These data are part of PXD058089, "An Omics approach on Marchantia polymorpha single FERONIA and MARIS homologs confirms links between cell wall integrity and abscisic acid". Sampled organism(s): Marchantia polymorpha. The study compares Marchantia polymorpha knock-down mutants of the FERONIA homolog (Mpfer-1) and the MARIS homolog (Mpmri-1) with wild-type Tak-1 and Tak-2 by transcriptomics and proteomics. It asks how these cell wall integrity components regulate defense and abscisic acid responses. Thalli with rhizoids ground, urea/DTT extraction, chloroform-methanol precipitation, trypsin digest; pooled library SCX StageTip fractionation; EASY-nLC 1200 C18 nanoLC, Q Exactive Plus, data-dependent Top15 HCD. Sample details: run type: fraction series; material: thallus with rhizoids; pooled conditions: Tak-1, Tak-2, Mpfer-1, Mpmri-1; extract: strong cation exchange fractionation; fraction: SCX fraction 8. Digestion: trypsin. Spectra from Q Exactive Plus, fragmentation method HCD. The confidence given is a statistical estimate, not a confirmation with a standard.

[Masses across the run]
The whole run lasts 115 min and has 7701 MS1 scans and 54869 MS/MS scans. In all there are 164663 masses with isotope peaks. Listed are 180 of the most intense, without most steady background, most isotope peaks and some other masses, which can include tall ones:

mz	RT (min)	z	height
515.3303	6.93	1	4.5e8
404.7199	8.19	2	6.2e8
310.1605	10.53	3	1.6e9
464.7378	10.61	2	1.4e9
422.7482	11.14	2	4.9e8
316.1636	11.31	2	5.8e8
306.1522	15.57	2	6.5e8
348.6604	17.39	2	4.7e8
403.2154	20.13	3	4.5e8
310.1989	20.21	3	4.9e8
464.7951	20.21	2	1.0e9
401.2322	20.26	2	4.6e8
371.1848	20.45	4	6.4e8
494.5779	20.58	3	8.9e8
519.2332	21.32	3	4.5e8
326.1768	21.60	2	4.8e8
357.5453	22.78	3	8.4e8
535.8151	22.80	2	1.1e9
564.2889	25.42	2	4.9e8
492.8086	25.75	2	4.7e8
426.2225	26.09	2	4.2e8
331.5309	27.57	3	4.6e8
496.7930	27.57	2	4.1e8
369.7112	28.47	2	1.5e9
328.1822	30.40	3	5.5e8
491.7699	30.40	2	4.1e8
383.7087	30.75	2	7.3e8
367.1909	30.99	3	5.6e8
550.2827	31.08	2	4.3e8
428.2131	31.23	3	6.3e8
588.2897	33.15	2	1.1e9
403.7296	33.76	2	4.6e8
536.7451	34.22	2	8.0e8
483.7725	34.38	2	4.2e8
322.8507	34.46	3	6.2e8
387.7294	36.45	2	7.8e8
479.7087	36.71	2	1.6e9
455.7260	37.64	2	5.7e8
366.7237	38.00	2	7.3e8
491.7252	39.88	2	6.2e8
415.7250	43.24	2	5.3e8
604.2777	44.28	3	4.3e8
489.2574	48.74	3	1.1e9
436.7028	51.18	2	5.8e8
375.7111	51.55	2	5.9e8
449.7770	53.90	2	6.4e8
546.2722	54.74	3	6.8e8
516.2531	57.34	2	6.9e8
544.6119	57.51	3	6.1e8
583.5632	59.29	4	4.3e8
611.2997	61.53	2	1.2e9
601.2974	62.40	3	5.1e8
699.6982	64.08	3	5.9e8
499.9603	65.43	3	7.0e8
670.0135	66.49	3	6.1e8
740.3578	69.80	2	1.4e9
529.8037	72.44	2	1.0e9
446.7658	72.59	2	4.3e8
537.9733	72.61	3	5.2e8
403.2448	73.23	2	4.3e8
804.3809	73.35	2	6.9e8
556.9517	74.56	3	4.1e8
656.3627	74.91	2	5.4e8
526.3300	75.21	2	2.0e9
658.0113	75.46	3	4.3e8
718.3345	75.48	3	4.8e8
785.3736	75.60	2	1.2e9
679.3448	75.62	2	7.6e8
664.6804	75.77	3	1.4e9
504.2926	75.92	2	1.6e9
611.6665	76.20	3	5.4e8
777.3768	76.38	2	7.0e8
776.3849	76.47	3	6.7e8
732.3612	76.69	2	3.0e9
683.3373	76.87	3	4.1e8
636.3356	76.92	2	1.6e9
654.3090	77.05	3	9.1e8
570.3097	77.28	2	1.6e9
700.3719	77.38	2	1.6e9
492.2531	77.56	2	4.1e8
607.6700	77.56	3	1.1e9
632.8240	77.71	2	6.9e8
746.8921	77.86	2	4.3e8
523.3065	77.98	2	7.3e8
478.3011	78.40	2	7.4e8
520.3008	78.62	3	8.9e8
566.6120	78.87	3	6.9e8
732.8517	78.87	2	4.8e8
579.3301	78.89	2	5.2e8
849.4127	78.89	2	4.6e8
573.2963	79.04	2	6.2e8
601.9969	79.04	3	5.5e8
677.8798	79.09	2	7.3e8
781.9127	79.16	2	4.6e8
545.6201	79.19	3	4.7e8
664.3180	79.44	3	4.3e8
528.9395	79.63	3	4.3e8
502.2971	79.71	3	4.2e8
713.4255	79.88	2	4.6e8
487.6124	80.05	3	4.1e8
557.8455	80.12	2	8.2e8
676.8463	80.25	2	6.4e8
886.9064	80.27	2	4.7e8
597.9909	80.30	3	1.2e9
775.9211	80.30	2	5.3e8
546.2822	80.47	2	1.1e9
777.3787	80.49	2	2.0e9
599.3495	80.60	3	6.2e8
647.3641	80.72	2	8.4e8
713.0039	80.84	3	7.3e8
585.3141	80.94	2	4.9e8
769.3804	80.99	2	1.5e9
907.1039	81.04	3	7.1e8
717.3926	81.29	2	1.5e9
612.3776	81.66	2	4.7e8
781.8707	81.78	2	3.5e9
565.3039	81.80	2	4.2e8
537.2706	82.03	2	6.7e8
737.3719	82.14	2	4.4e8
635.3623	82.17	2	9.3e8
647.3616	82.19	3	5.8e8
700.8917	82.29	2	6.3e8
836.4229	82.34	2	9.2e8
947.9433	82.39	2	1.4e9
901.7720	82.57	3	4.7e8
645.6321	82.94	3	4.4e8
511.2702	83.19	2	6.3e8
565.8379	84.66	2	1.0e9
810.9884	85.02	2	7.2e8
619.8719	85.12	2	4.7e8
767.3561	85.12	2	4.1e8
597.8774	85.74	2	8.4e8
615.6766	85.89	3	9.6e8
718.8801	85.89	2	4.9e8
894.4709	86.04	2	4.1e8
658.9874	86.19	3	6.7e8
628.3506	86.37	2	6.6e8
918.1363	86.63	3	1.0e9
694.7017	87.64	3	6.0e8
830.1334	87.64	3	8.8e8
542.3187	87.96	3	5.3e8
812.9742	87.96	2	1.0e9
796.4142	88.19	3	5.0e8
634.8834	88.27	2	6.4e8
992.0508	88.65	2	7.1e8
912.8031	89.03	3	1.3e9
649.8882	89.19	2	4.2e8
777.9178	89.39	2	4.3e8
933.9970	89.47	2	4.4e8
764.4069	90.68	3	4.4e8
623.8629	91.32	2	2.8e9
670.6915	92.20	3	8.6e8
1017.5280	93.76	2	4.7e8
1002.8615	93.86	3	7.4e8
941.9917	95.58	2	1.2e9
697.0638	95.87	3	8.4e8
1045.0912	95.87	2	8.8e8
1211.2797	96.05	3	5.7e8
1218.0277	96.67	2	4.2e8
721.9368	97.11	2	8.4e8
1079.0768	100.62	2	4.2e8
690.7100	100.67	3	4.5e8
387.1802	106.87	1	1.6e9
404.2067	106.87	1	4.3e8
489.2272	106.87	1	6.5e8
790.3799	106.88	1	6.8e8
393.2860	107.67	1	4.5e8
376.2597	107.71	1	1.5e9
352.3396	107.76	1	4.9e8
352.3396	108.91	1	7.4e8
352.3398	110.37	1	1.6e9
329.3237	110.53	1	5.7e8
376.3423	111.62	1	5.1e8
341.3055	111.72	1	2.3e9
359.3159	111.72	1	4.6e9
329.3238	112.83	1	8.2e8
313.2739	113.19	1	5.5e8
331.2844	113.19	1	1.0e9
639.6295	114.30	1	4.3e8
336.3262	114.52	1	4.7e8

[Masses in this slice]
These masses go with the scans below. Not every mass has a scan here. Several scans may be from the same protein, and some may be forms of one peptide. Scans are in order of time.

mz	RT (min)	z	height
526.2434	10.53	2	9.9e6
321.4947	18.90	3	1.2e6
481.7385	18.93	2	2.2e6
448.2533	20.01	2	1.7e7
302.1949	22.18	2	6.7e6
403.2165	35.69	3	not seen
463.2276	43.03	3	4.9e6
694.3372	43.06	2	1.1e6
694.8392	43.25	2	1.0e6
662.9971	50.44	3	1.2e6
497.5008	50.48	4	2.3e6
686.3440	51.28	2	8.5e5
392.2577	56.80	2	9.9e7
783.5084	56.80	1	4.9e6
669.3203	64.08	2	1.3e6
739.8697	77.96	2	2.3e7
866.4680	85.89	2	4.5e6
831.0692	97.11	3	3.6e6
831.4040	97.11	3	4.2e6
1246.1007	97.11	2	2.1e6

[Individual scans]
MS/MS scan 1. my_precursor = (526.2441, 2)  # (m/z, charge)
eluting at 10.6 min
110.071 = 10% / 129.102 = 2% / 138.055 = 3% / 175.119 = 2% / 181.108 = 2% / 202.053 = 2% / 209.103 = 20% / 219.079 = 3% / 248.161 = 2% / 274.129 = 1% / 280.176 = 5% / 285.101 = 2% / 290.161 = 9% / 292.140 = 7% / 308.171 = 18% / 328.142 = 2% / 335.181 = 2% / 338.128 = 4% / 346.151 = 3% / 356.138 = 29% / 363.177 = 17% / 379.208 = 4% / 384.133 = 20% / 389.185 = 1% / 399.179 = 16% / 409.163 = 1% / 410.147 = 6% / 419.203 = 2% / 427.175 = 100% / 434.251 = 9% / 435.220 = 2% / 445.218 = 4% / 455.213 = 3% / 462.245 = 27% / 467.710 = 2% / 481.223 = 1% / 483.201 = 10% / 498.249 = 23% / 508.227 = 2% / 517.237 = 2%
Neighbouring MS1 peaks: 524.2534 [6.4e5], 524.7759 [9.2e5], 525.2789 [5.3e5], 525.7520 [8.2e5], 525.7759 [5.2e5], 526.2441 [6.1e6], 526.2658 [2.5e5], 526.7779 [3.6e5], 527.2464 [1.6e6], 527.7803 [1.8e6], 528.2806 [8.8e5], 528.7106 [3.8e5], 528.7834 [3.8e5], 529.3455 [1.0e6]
Explained peaks: nothing assigned
Proposed peptide: unidentified

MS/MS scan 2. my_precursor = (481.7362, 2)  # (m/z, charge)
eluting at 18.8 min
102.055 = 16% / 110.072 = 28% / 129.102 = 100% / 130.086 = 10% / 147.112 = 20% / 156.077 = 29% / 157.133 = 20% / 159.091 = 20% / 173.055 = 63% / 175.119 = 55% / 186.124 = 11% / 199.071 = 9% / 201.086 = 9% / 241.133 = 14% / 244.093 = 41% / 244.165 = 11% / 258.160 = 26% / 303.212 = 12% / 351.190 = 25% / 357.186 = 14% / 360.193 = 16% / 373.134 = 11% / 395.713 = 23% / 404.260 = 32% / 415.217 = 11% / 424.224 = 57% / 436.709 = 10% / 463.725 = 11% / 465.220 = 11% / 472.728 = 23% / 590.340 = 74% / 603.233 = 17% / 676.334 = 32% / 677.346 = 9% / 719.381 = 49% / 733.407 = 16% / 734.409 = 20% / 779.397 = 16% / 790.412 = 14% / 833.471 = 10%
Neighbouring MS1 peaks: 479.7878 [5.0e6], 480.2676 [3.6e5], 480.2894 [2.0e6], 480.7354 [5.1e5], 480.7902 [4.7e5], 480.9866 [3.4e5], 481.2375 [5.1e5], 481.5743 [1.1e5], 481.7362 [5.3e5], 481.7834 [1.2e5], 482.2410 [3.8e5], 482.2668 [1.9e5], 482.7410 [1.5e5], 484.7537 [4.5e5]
Explained peaks:
mz,ion
175.119,y1 +R
303.212,y2 +K
404.260,y3 +T
590.340,y4 +W
719.381,y5 +E
360.193,y5²⁺
790.412,y6 +A
395.713,y6²⁺
424.224,y7²⁺ +G
173.055,b2 +DG
244.093,b3 +A
373.134,b4 +E
351.190,y5-H2O²⁺
415.217,y7-H2O²⁺
472.728,precursor-H2O²⁺
201.086,AE internal
102.055,immonium E
159.091,immonium W
Proposed peptide: DGAEWTKR [99%]
Source protein: Ubiquitin-fold modifier-conjugating enzyme 1 (AXG93_2139s1150, A0A176WMP3)

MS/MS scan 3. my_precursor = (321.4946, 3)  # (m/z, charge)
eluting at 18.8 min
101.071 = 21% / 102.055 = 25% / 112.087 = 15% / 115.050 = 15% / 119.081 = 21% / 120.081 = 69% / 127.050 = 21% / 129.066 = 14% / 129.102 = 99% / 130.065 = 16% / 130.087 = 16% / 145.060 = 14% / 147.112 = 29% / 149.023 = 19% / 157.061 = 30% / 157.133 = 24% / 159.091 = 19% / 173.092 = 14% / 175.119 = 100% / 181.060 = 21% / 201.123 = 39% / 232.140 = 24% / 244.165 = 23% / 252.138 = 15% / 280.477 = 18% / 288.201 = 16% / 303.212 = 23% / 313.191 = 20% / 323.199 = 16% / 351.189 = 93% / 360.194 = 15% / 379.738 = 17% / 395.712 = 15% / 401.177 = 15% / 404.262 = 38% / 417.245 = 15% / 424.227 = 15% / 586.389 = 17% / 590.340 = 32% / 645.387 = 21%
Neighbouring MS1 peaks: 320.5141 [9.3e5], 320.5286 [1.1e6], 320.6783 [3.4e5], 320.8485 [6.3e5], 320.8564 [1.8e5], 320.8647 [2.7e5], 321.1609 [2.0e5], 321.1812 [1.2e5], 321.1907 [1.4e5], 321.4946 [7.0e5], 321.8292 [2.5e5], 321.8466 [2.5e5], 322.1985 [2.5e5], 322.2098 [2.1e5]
The same neutral mass as scan 2, in a different charge state and at about the same time. Recurring here: scan 2's y1, y2, y3, y4, y5²⁺, y6²⁺ and y7²⁺.
Explained peaks:
mz,ion
175.119,y1 +R
303.212,y2 +K
404.262,y3 +T
590.340,y4 +W
360.194,y5²⁺ +E
395.712,y6²⁺ +A
424.227,y7²⁺ +G
351.189,y5-H2O²⁺
145.060,a2
102.055,immonium E
112.087,immonium R-NH3
159.091,immonium W
Proposed peptide: DGAEWTKR [99%]
Source protein: Ubiquitin-fold modifier-conjugating enzyme 1 (AXG93_2139s1150, A0A176WMP3)

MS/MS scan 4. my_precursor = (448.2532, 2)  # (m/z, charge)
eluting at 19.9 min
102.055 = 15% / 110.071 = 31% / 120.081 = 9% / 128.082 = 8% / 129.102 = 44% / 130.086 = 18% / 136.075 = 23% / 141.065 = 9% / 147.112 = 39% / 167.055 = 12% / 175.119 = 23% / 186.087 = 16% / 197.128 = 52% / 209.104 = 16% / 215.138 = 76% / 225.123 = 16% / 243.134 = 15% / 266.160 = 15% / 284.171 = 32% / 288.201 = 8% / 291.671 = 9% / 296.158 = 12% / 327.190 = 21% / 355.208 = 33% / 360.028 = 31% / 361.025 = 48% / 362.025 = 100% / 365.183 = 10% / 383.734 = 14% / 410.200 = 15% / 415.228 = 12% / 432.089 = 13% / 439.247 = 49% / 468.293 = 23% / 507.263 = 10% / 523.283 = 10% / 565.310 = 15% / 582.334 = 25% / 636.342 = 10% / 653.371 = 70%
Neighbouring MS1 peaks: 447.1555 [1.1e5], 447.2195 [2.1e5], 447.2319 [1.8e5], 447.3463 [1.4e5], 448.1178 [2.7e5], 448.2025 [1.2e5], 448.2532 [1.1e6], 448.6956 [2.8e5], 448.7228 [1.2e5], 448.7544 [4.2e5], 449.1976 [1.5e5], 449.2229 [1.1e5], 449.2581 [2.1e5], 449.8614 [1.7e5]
Explained peaks:
mz,ion
147.112,y1 +K
284.171,y2 +H
355.208,y3 +A
468.293,y4 +I
582.334,y5 +N
291.671,y5²⁺
653.371,y6 +A
327.190,y6²⁺
383.734,y7²⁺ +L
243.134,b2 +EL
129.102,y1-H2O
130.086,y1-NH3
266.160,y2-H2O
565.310,y5-NH3
636.342,y6-NH3
225.123,b2-H2O
296.158,b3-H2O
410.200,b4-H2O
523.283,b5-H2O
102.055,a1
215.138,a2
439.247,precursor-H2O²⁺
186.087,AN internal
209.104,AH internal
110.071,immonium H
Proposed peptide: ELANIAHK [99%]
Source protein: Protein phosphatase (AXG93_4225s1020, A0A176WRR0)

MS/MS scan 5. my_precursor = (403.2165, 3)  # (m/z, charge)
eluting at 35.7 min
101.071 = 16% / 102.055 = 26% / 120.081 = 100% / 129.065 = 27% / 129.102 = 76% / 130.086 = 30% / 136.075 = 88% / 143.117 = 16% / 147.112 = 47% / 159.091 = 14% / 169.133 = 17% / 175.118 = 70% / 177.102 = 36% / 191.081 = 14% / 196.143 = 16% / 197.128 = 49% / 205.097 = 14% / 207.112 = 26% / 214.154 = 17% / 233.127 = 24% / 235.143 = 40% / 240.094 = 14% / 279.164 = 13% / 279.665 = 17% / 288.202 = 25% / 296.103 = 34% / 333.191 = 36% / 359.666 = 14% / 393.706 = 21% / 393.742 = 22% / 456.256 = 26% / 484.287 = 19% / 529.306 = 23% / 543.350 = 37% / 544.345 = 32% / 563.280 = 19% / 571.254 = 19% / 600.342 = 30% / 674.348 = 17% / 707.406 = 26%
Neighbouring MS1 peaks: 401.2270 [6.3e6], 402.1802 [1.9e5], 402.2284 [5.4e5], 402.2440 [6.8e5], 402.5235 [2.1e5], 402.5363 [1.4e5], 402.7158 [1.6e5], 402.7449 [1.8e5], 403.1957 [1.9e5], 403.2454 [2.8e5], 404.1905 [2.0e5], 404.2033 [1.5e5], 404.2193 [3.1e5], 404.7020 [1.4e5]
Explained peaks: nothing assigned
Proposed peptide: no peptide assigned

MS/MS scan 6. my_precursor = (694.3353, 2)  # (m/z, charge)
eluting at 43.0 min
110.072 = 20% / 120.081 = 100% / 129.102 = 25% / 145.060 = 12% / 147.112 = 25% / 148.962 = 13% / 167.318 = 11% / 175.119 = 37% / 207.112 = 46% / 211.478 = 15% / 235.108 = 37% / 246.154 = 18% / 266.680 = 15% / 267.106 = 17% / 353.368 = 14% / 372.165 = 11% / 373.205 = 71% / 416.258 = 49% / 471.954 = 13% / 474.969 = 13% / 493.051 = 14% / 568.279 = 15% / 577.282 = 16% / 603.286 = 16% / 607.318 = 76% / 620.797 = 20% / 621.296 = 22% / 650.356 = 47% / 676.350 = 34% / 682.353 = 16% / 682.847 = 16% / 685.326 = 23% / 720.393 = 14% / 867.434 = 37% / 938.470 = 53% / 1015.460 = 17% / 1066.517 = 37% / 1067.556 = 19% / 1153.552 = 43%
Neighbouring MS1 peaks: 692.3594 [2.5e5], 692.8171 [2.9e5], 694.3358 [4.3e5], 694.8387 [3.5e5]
Explained peaks:
mz,ion
147.112,y1 +K
373.205,y3 +PE
607.318,y5 +PH
720.393,y6 +I
867.434,y7 +M(+15.99)
938.470,y8 +A
1066.517,y10 +GA
1153.552,y11 +S
577.282,y11²⁺
620.797,y12²⁺ +S
235.108,b2 +FS
1015.460,b10
129.102,y1-H2O
568.279,y11-H2O²⁺
207.112,a2
685.326,precursor-H2O²⁺
145.060,SG internal
110.072,immonium H
120.081,immonium F
621.296,y12²⁺+i
Proposed peptide: FSSGAAM(+15.99)IPHPEK [99%]
Source protein: Protein phosphatase (AXG93_4225s1020, A0A176WRR0)

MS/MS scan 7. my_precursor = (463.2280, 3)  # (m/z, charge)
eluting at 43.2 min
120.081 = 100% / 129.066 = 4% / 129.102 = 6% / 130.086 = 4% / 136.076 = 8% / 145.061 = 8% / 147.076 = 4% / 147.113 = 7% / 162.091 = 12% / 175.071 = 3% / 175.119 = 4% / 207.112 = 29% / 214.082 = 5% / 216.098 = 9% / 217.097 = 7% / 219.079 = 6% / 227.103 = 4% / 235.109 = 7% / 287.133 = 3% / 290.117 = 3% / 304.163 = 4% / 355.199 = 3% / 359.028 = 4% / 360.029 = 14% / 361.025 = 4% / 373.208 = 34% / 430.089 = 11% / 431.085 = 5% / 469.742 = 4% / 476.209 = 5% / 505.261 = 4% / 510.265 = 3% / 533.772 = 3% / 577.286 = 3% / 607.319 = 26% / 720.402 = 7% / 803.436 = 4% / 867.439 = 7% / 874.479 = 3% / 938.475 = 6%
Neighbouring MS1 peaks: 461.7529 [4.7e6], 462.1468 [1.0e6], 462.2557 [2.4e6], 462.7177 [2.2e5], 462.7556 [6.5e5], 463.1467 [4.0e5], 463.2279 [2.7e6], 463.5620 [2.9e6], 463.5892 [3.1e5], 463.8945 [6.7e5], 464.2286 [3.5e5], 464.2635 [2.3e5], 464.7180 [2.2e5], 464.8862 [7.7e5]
Same neutral mass as scan 6, at another charge and at about the same time. Recurring here: that scan's b2, y1, y3, y5, y6, y7, y8 and y11²⁺.
Explained peaks:
mz,ion
147.113,y1 +K
373.208,y3 +PE
510.265,y4 +H
607.319,y5 +P
304.163,y5²⁺
720.402,y6 +I
867.439,y7 +M(+15.99)
938.475,y8 +A
469.742,y8²⁺
505.261,y9²⁺ +A
533.772,y10²⁺ +G
577.286,y11²⁺ +S
235.109,b2 +FS
129.102,y1-H2O
130.086,y1-NH3
355.199,y3-H2O
803.436,y7-CH4SO
874.479,y8-CH4SO
217.097,b2-H2O
207.112,a2
129.066,GA internal
145.061,SG internal
147.076,SS-CO internal
175.071,SS internal
216.098,SGA internal
219.079,AM(+15.99) internal
227.103,PE internal
287.133,SGAA internal
290.117,AAM(+15.99) internal
120.081,immonium F
Proposed peptide: FSSGAAM(+15.99)IPHPEK [99%]
Source protein: Protein phosphatase (AXG93_4225s1020, A0A176WRR0)

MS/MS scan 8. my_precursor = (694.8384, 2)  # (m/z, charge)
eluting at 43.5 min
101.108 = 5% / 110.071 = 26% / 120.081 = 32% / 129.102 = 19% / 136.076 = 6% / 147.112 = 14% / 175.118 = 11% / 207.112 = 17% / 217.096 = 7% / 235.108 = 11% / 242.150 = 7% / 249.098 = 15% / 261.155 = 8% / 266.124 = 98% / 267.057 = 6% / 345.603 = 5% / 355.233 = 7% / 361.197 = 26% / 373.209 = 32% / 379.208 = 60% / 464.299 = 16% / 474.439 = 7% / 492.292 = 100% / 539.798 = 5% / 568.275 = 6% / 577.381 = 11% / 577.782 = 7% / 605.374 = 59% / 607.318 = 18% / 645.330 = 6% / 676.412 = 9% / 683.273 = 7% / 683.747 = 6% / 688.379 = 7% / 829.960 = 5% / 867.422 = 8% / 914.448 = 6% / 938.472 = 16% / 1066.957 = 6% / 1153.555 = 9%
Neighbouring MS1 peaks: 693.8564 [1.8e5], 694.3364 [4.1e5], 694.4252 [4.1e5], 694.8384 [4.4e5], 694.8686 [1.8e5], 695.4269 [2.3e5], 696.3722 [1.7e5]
Explained peaks:
mz,ion
147.112,y1 +K
373.209,y3 +PE
607.318,y5 +PH
867.422,y7 +M(+15.99)I
938.472,y8 +A
1153.555,y11 +SGA
235.108,b2 +FS
129.102,y1-H2O
568.275,y11-H2O²⁺
217.096,b2-H2O
207.112,a2
101.108,immonium K
110.071,immonium H
120.081,immonium F
Proposed peptide: FSSGAAM(+15.99)IPHPEK picked at isotope +1 [99%]
Source protein: Protein phosphatase (AXG93_4225s1020, A0A176WRR0)

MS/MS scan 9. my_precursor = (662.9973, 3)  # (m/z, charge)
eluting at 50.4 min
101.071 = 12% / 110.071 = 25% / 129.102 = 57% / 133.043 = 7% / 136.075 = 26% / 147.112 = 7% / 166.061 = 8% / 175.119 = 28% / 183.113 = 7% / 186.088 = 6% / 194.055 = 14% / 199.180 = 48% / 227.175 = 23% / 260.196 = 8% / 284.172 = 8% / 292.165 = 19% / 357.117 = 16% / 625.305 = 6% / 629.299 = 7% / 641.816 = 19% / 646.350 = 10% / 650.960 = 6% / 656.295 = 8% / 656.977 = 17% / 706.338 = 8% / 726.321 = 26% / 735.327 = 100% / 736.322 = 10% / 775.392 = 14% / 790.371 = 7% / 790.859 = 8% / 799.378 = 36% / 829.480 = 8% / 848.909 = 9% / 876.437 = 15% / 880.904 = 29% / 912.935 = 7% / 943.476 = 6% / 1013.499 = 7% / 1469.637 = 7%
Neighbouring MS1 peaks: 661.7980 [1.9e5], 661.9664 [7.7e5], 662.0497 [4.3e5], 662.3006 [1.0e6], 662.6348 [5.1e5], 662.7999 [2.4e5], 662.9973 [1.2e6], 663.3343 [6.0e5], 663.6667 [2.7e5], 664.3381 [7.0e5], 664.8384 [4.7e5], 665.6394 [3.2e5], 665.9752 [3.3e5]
Explained peaks:
mz,ion
175.119,y1 +R
646.350,y6
775.392,y7 +E
876.437,y8 +T
1013.499,y9 +H
1469.637,y13
735.327,y13²⁺
799.378,y14²⁺ +K
880.904,y15²⁺ +Y
625.305,y16³⁺ +I
227.175,b2 +LI
726.321,y13-H2O²⁺
790.371,y14-H2O²⁺
790.859,y14-NH3²⁺
199.180,a2
292.165,YK internal
110.071,immonium H
136.075,immonium Y
Proposed peptide: LIYKPDEDHTEAESALR [99%]
Source protein: AUGMIN subunit 7 (AXG93_3102s1180, A0A176WA45)

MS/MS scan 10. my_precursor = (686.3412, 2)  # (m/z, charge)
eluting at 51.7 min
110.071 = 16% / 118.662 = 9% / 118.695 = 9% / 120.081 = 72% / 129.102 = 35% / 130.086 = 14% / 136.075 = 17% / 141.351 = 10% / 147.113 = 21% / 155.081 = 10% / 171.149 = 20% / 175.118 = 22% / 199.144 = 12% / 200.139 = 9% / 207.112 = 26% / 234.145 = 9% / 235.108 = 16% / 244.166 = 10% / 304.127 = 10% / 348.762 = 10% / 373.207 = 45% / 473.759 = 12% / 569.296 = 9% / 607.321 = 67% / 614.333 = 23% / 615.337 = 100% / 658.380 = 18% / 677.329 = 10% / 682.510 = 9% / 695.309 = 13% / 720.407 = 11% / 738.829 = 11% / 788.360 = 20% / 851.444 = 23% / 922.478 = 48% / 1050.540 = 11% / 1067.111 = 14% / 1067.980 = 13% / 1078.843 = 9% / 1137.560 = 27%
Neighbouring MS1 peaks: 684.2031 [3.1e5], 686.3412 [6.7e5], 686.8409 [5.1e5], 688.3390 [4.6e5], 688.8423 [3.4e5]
Relative to scan 6, this peptide measures about 15.99 Da lighter. The peaks in common include scan 6's b2, y1, y3, y5 and y6. Moved by the same mass, divided by the ion's charge: scan 6's y7 to 851.444, y8 to 922.478, y10 to 1050.540, y11 to 1137.560, y11²⁺ to 569.296.
Explained peaks:
mz,ion
147.113,y1 +K
373.207,y3 +PE
607.321,y5 +PH
720.407,y6 +I
851.444,y7 +M
922.478,y8 +A
1050.540,y10 +GA
1137.560,y11 +S
569.296,y11²⁺
235.108,b2 +FS
129.102,y1-H2O
130.086,y1-NH3
304.127,b3-H2O
207.112,a2
677.329,precursor-H2O²⁺
110.071,immonium H
120.081,immonium F
Proposed peptide: FSSGAAMIPHPEK [99%]
Source protein: Protein phosphatase (AXG93_4225s1020, A0A176WRR0)

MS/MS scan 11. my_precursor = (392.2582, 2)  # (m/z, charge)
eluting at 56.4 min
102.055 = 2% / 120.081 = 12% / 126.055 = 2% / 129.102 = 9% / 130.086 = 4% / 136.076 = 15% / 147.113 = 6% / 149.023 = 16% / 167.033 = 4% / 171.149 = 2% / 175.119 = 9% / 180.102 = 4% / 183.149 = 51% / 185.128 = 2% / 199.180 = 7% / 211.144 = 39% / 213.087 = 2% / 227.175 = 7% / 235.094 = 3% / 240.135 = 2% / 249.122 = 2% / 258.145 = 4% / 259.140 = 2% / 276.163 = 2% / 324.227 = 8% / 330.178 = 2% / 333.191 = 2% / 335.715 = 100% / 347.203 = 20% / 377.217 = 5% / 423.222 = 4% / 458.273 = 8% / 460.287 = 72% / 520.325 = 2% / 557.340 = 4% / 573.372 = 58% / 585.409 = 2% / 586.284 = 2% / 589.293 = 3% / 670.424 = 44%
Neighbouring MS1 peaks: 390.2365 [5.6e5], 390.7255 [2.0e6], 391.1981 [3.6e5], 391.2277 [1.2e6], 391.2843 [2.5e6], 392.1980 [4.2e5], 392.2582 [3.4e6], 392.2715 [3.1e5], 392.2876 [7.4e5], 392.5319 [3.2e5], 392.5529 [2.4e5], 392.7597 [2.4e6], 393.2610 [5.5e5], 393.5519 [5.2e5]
Explained peaks:
mz,ion
175.119,y1 +R
276.163,y2 +T
347.203,y3 +A
460.287,y4 +L
573.372,y5 +L
670.424,y6 +P
335.715,y6²⁺
211.144,b2 +IP
324.227,b3 +L
259.140,y2-NH3
330.178,y3-NH3
183.149,a2
185.128,LA internal
199.180,LL-CO internal
227.175,LL internal
Proposed peptide: IPLLATR [99%]
Source protein: Ubiquitin-fold modifier-conjugating enzyme 1 (AXG93_2139s1150, A0A176WMP3)

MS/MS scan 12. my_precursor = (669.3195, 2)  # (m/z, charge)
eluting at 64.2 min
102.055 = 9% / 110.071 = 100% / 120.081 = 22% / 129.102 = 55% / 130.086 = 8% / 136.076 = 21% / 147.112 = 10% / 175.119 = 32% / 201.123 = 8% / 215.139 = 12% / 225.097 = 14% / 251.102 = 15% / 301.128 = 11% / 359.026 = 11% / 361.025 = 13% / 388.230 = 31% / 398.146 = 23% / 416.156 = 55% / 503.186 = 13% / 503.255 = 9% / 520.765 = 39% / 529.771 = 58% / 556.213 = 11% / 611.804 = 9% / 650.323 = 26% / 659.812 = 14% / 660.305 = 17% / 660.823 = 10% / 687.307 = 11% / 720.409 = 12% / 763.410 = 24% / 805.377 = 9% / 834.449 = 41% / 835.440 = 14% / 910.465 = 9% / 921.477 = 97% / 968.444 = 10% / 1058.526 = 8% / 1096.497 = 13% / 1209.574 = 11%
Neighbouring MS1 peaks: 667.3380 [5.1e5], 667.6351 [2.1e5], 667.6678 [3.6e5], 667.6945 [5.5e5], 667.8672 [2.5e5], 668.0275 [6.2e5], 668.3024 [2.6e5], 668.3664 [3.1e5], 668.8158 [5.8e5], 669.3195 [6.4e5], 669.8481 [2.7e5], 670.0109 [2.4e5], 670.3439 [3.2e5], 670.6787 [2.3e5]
Explained peaks:
mz,ion
175.119,y1 +R
388.230,y3 +VN
503.255,y4 +D
650.323,y5 +F
763.410,y6 +L
834.449,y7 +A
921.477,y8 +S
1058.526,y9 +H
529.771,y9²⁺
416.156,b3 +DYH
503.186,b4 +S
687.307,b6 +AL
520.765,y9-H2O²⁺
398.146,b3-H2O
556.213,b5-H2O
251.102,a2
659.812,precursor-H2O²⁺
660.305,precursor-NH3²⁺
225.097,HS internal
301.128,YH internal
110.071,immonium H
120.081,immonium F
136.076,immonium Y
Proposed peptide: DYHSALFDVNR picked at isotope +1 [99%]
Source protein: Uncharacterized protein (AXG93_285s1480, A0A176VRK3)

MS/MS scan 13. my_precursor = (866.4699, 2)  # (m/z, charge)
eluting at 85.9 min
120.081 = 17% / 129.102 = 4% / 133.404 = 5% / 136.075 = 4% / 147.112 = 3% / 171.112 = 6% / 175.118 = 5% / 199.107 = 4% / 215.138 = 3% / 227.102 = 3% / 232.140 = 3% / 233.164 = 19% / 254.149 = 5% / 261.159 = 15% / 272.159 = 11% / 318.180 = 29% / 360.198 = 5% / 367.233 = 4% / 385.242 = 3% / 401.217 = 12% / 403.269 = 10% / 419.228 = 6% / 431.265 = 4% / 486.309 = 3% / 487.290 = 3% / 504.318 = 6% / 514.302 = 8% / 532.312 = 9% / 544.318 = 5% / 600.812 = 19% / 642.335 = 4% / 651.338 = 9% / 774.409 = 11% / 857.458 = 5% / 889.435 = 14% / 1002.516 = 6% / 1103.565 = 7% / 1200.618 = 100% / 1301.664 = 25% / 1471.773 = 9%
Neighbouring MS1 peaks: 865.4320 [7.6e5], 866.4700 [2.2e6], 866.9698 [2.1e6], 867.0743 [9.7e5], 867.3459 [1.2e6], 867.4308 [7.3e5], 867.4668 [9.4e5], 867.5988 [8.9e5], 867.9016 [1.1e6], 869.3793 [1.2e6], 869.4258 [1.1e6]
Explained peaks:
mz,ion
175.118,y1 +R
232.140,y2 +G
360.198,y3 +Q
544.318,y5 +AI
774.409,y7 +TE
889.435,y8 +D
1002.516,y9 +I
1103.565,y10 +T
1200.618,y11 +P
600.812,y11²⁺
1301.664,y12 +T
651.338,y12²⁺
1471.773,y14 +GL
261.159,b2 +FL
318.180,b3 +G
431.265,b4 +L
532.312,b5 +T
642.335,y12-H2O²⁺
514.302,b5-H2O
233.164,a2
403.269,a4
504.318,a5
857.458,precursor-H2O²⁺
171.112,LG internal
199.107,TP internal
215.138,LT internal
254.149,GLT-H2O internal
272.159,GLT internal
385.242,LGLT internal
120.081,immonium F
Proposed peptide: FLGLTPTIDTEAIQGR [99%]
Source protein: AUGMIN subunit 7 (AXG93_3102s1180, A0A176WA45)

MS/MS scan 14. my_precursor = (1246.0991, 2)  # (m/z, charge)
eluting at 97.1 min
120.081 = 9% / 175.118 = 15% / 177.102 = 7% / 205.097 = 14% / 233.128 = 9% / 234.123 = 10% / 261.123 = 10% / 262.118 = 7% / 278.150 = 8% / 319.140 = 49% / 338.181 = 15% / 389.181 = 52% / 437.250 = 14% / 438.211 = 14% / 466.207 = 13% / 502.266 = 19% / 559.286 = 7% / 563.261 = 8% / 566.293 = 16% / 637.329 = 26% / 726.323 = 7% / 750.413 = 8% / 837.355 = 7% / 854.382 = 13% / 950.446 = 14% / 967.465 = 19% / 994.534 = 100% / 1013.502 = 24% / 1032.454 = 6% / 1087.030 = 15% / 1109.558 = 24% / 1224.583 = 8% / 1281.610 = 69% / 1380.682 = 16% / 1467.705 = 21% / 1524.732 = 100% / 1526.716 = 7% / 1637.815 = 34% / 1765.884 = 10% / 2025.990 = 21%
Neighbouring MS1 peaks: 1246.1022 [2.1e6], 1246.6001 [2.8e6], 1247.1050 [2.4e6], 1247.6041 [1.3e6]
Explained peaks:
mz,ion
175.118,y1 +R
338.181,y2 +Y
437.250,y3 +V
566.293,y4 +E
637.329,y5 +A
750.413,y6 +L
994.534,y8 +PF
1109.558,y9 +D
1224.583,y10 +D
1281.610,y11 +G
1380.682,y12 +V
1467.705,y13 +S
1524.732,y14 +G
1637.815,y15 +I
1765.884,y16 +Q
2025.990,y18 +PY
1013.502,y18²⁺
1087.030,y19²⁺ +F
205.097,b2 +GF
319.140,b3 +N
466.207,b4 +F
563.261,b5 +P
726.323,b6 +Y
854.382,b7 +Q
967.465,b8 +I
837.355,b7-NH3
950.446,b8-NH3
177.102,a2
438.211,a4
233.128,PY-CO internal
234.123,FN-CO internal
261.123,PY internal
262.118,FN internal
389.181,PYQ internal
502.266,PYQI internal
559.286,PYQIG internal
120.081,immonium F
Proposed peptide: GFNFPYQIGSVGDDPFLAEVYR [99%]
Source protein: Protein phosphatase (AXG93_4225s1020, A0A176WRR0)

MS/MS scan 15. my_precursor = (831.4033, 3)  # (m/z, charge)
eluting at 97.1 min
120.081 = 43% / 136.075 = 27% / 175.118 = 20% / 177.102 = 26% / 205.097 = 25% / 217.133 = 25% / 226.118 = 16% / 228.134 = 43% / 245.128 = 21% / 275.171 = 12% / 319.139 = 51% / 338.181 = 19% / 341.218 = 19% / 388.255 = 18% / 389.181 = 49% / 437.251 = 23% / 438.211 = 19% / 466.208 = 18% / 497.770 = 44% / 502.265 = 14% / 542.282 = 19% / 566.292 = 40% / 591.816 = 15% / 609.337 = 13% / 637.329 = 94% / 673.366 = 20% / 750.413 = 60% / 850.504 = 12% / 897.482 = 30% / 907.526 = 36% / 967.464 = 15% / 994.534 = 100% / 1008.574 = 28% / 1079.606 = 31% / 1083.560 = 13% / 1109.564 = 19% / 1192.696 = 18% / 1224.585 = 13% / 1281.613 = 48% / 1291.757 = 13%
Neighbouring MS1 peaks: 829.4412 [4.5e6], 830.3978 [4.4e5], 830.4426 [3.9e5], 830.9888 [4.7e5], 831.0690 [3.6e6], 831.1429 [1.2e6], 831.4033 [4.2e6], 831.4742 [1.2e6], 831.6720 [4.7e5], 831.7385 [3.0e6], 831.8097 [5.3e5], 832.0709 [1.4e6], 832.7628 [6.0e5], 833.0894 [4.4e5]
Explained peaks:
mz,ion
175.118,y1 +R
338.181,y2 +Y
437.251,y3 +V
566.292,y4 +E
637.329,y5 +A
750.413,y6 +L
897.482,y7 +F
994.534,y8 +P
497.770,y8²⁺
1109.564,y9 +D
1224.585,y10 +D
1281.613,y11 +G
205.097,b2 +GF
319.139,b3 +N
466.208,b4 +F
967.464,b8
177.102,a2
438.211,a4
217.133,FP-CO internal
245.128,FP internal
389.181,PYQ internal
502.265,PYQI internal
120.081,immonium F
136.075,immonium Y
Proposed peptide: GFNFPYQIGSVGDDPFLAEVYR picked at isotope +1 [99%]
Source protein: Protein phosphatase (AXG93_4225s1020, A0A176WRR0)

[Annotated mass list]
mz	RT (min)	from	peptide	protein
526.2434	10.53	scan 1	no label	-
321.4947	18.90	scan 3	DGAEWTKR	Ubiquitin-fold modifier-conjugating enzyme 1 (A0A176WMP3)
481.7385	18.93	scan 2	DGAEWTKR	Ubiquitin-fold modifier-conjugating enzyme 1 (A0A176WMP3)
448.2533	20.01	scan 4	ELANIAHK	Protein phosphatase (A0A176WRR0)
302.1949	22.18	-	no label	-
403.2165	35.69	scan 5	no label	-
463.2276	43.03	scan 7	FSSGAAM(+15.99)IPHPEK	Protein phosphatase (A0A176WRR0)
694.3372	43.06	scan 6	FSSGAAM(+15.99)IPHPEK	Protein phosphatase (A0A176WRR0)
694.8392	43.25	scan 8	FSSGAAM(+15.99)IPHPEK picked at isotope +1	Protein phosphatase (A0A176WRR0)
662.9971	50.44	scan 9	LIYKPDEDHTEAESALR	AUGMIN subunit 7 (A0A176WA45)
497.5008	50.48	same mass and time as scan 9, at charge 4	LIYKPDEDHTEAESALR	AUGMIN subunit 7 (A0A176WA45)
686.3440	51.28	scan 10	FSSGAAMIPHPEK	Protein phosphatase (A0A176WRR0)
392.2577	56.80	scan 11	IPLLATR	Ubiquitin-fold modifier-conjugating enzyme 1 (A0A176WMP3)
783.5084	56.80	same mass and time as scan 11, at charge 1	IPLLATR	Ubiquitin-fold modifier-conjugating enzyme 1 (A0A176WMP3)
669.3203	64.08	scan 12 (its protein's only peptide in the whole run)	DYHSALFDVNR picked at isotope +1	Uncharacterized protein (A0A176VRK3) (rests on one peptide)
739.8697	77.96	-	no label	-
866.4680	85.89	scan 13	FLGLTPTIDTEAIQGR	AUGMIN subunit 7 (A0A176WA45)
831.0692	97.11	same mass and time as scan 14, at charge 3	GFNFPYQIGSVGDDPFLAEVYR	Protein phosphatase (A0A176WRR0)
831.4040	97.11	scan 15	GFNFPYQIGSVGDDPFLAEVYR picked at isotope +1	Protein phosphatase (A0A176WRR0)
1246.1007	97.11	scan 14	GFNFPYQIGSVGDDPFLAEVYR	Protein phosphatase (A0A176WRR0)

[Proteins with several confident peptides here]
- Scans 2, 3 and 11: 2 peptides of Ubiquitin-fold modifier-conjugating enzyme 1 (AXG93_2139s1150, A0A176WMP3). These scans cover residues 113-119 and 124-131 of its 285 residues.
- Scans 4, 6, 7, 8, 10, 14 and 15: 3 peptides of Protein phosphatase (AXG93_4225s1020, A0A176WRR0). These scans cover residues 240-252, 366-387 and 432-439 of its 477 residues.
- Scans 9 and 13: 2 peptides of AUGMIN subunit 7 (AXG93_3102s1180, A0A176WA45). These scans cover residues 96-111 and 213-229 of its 318 residues.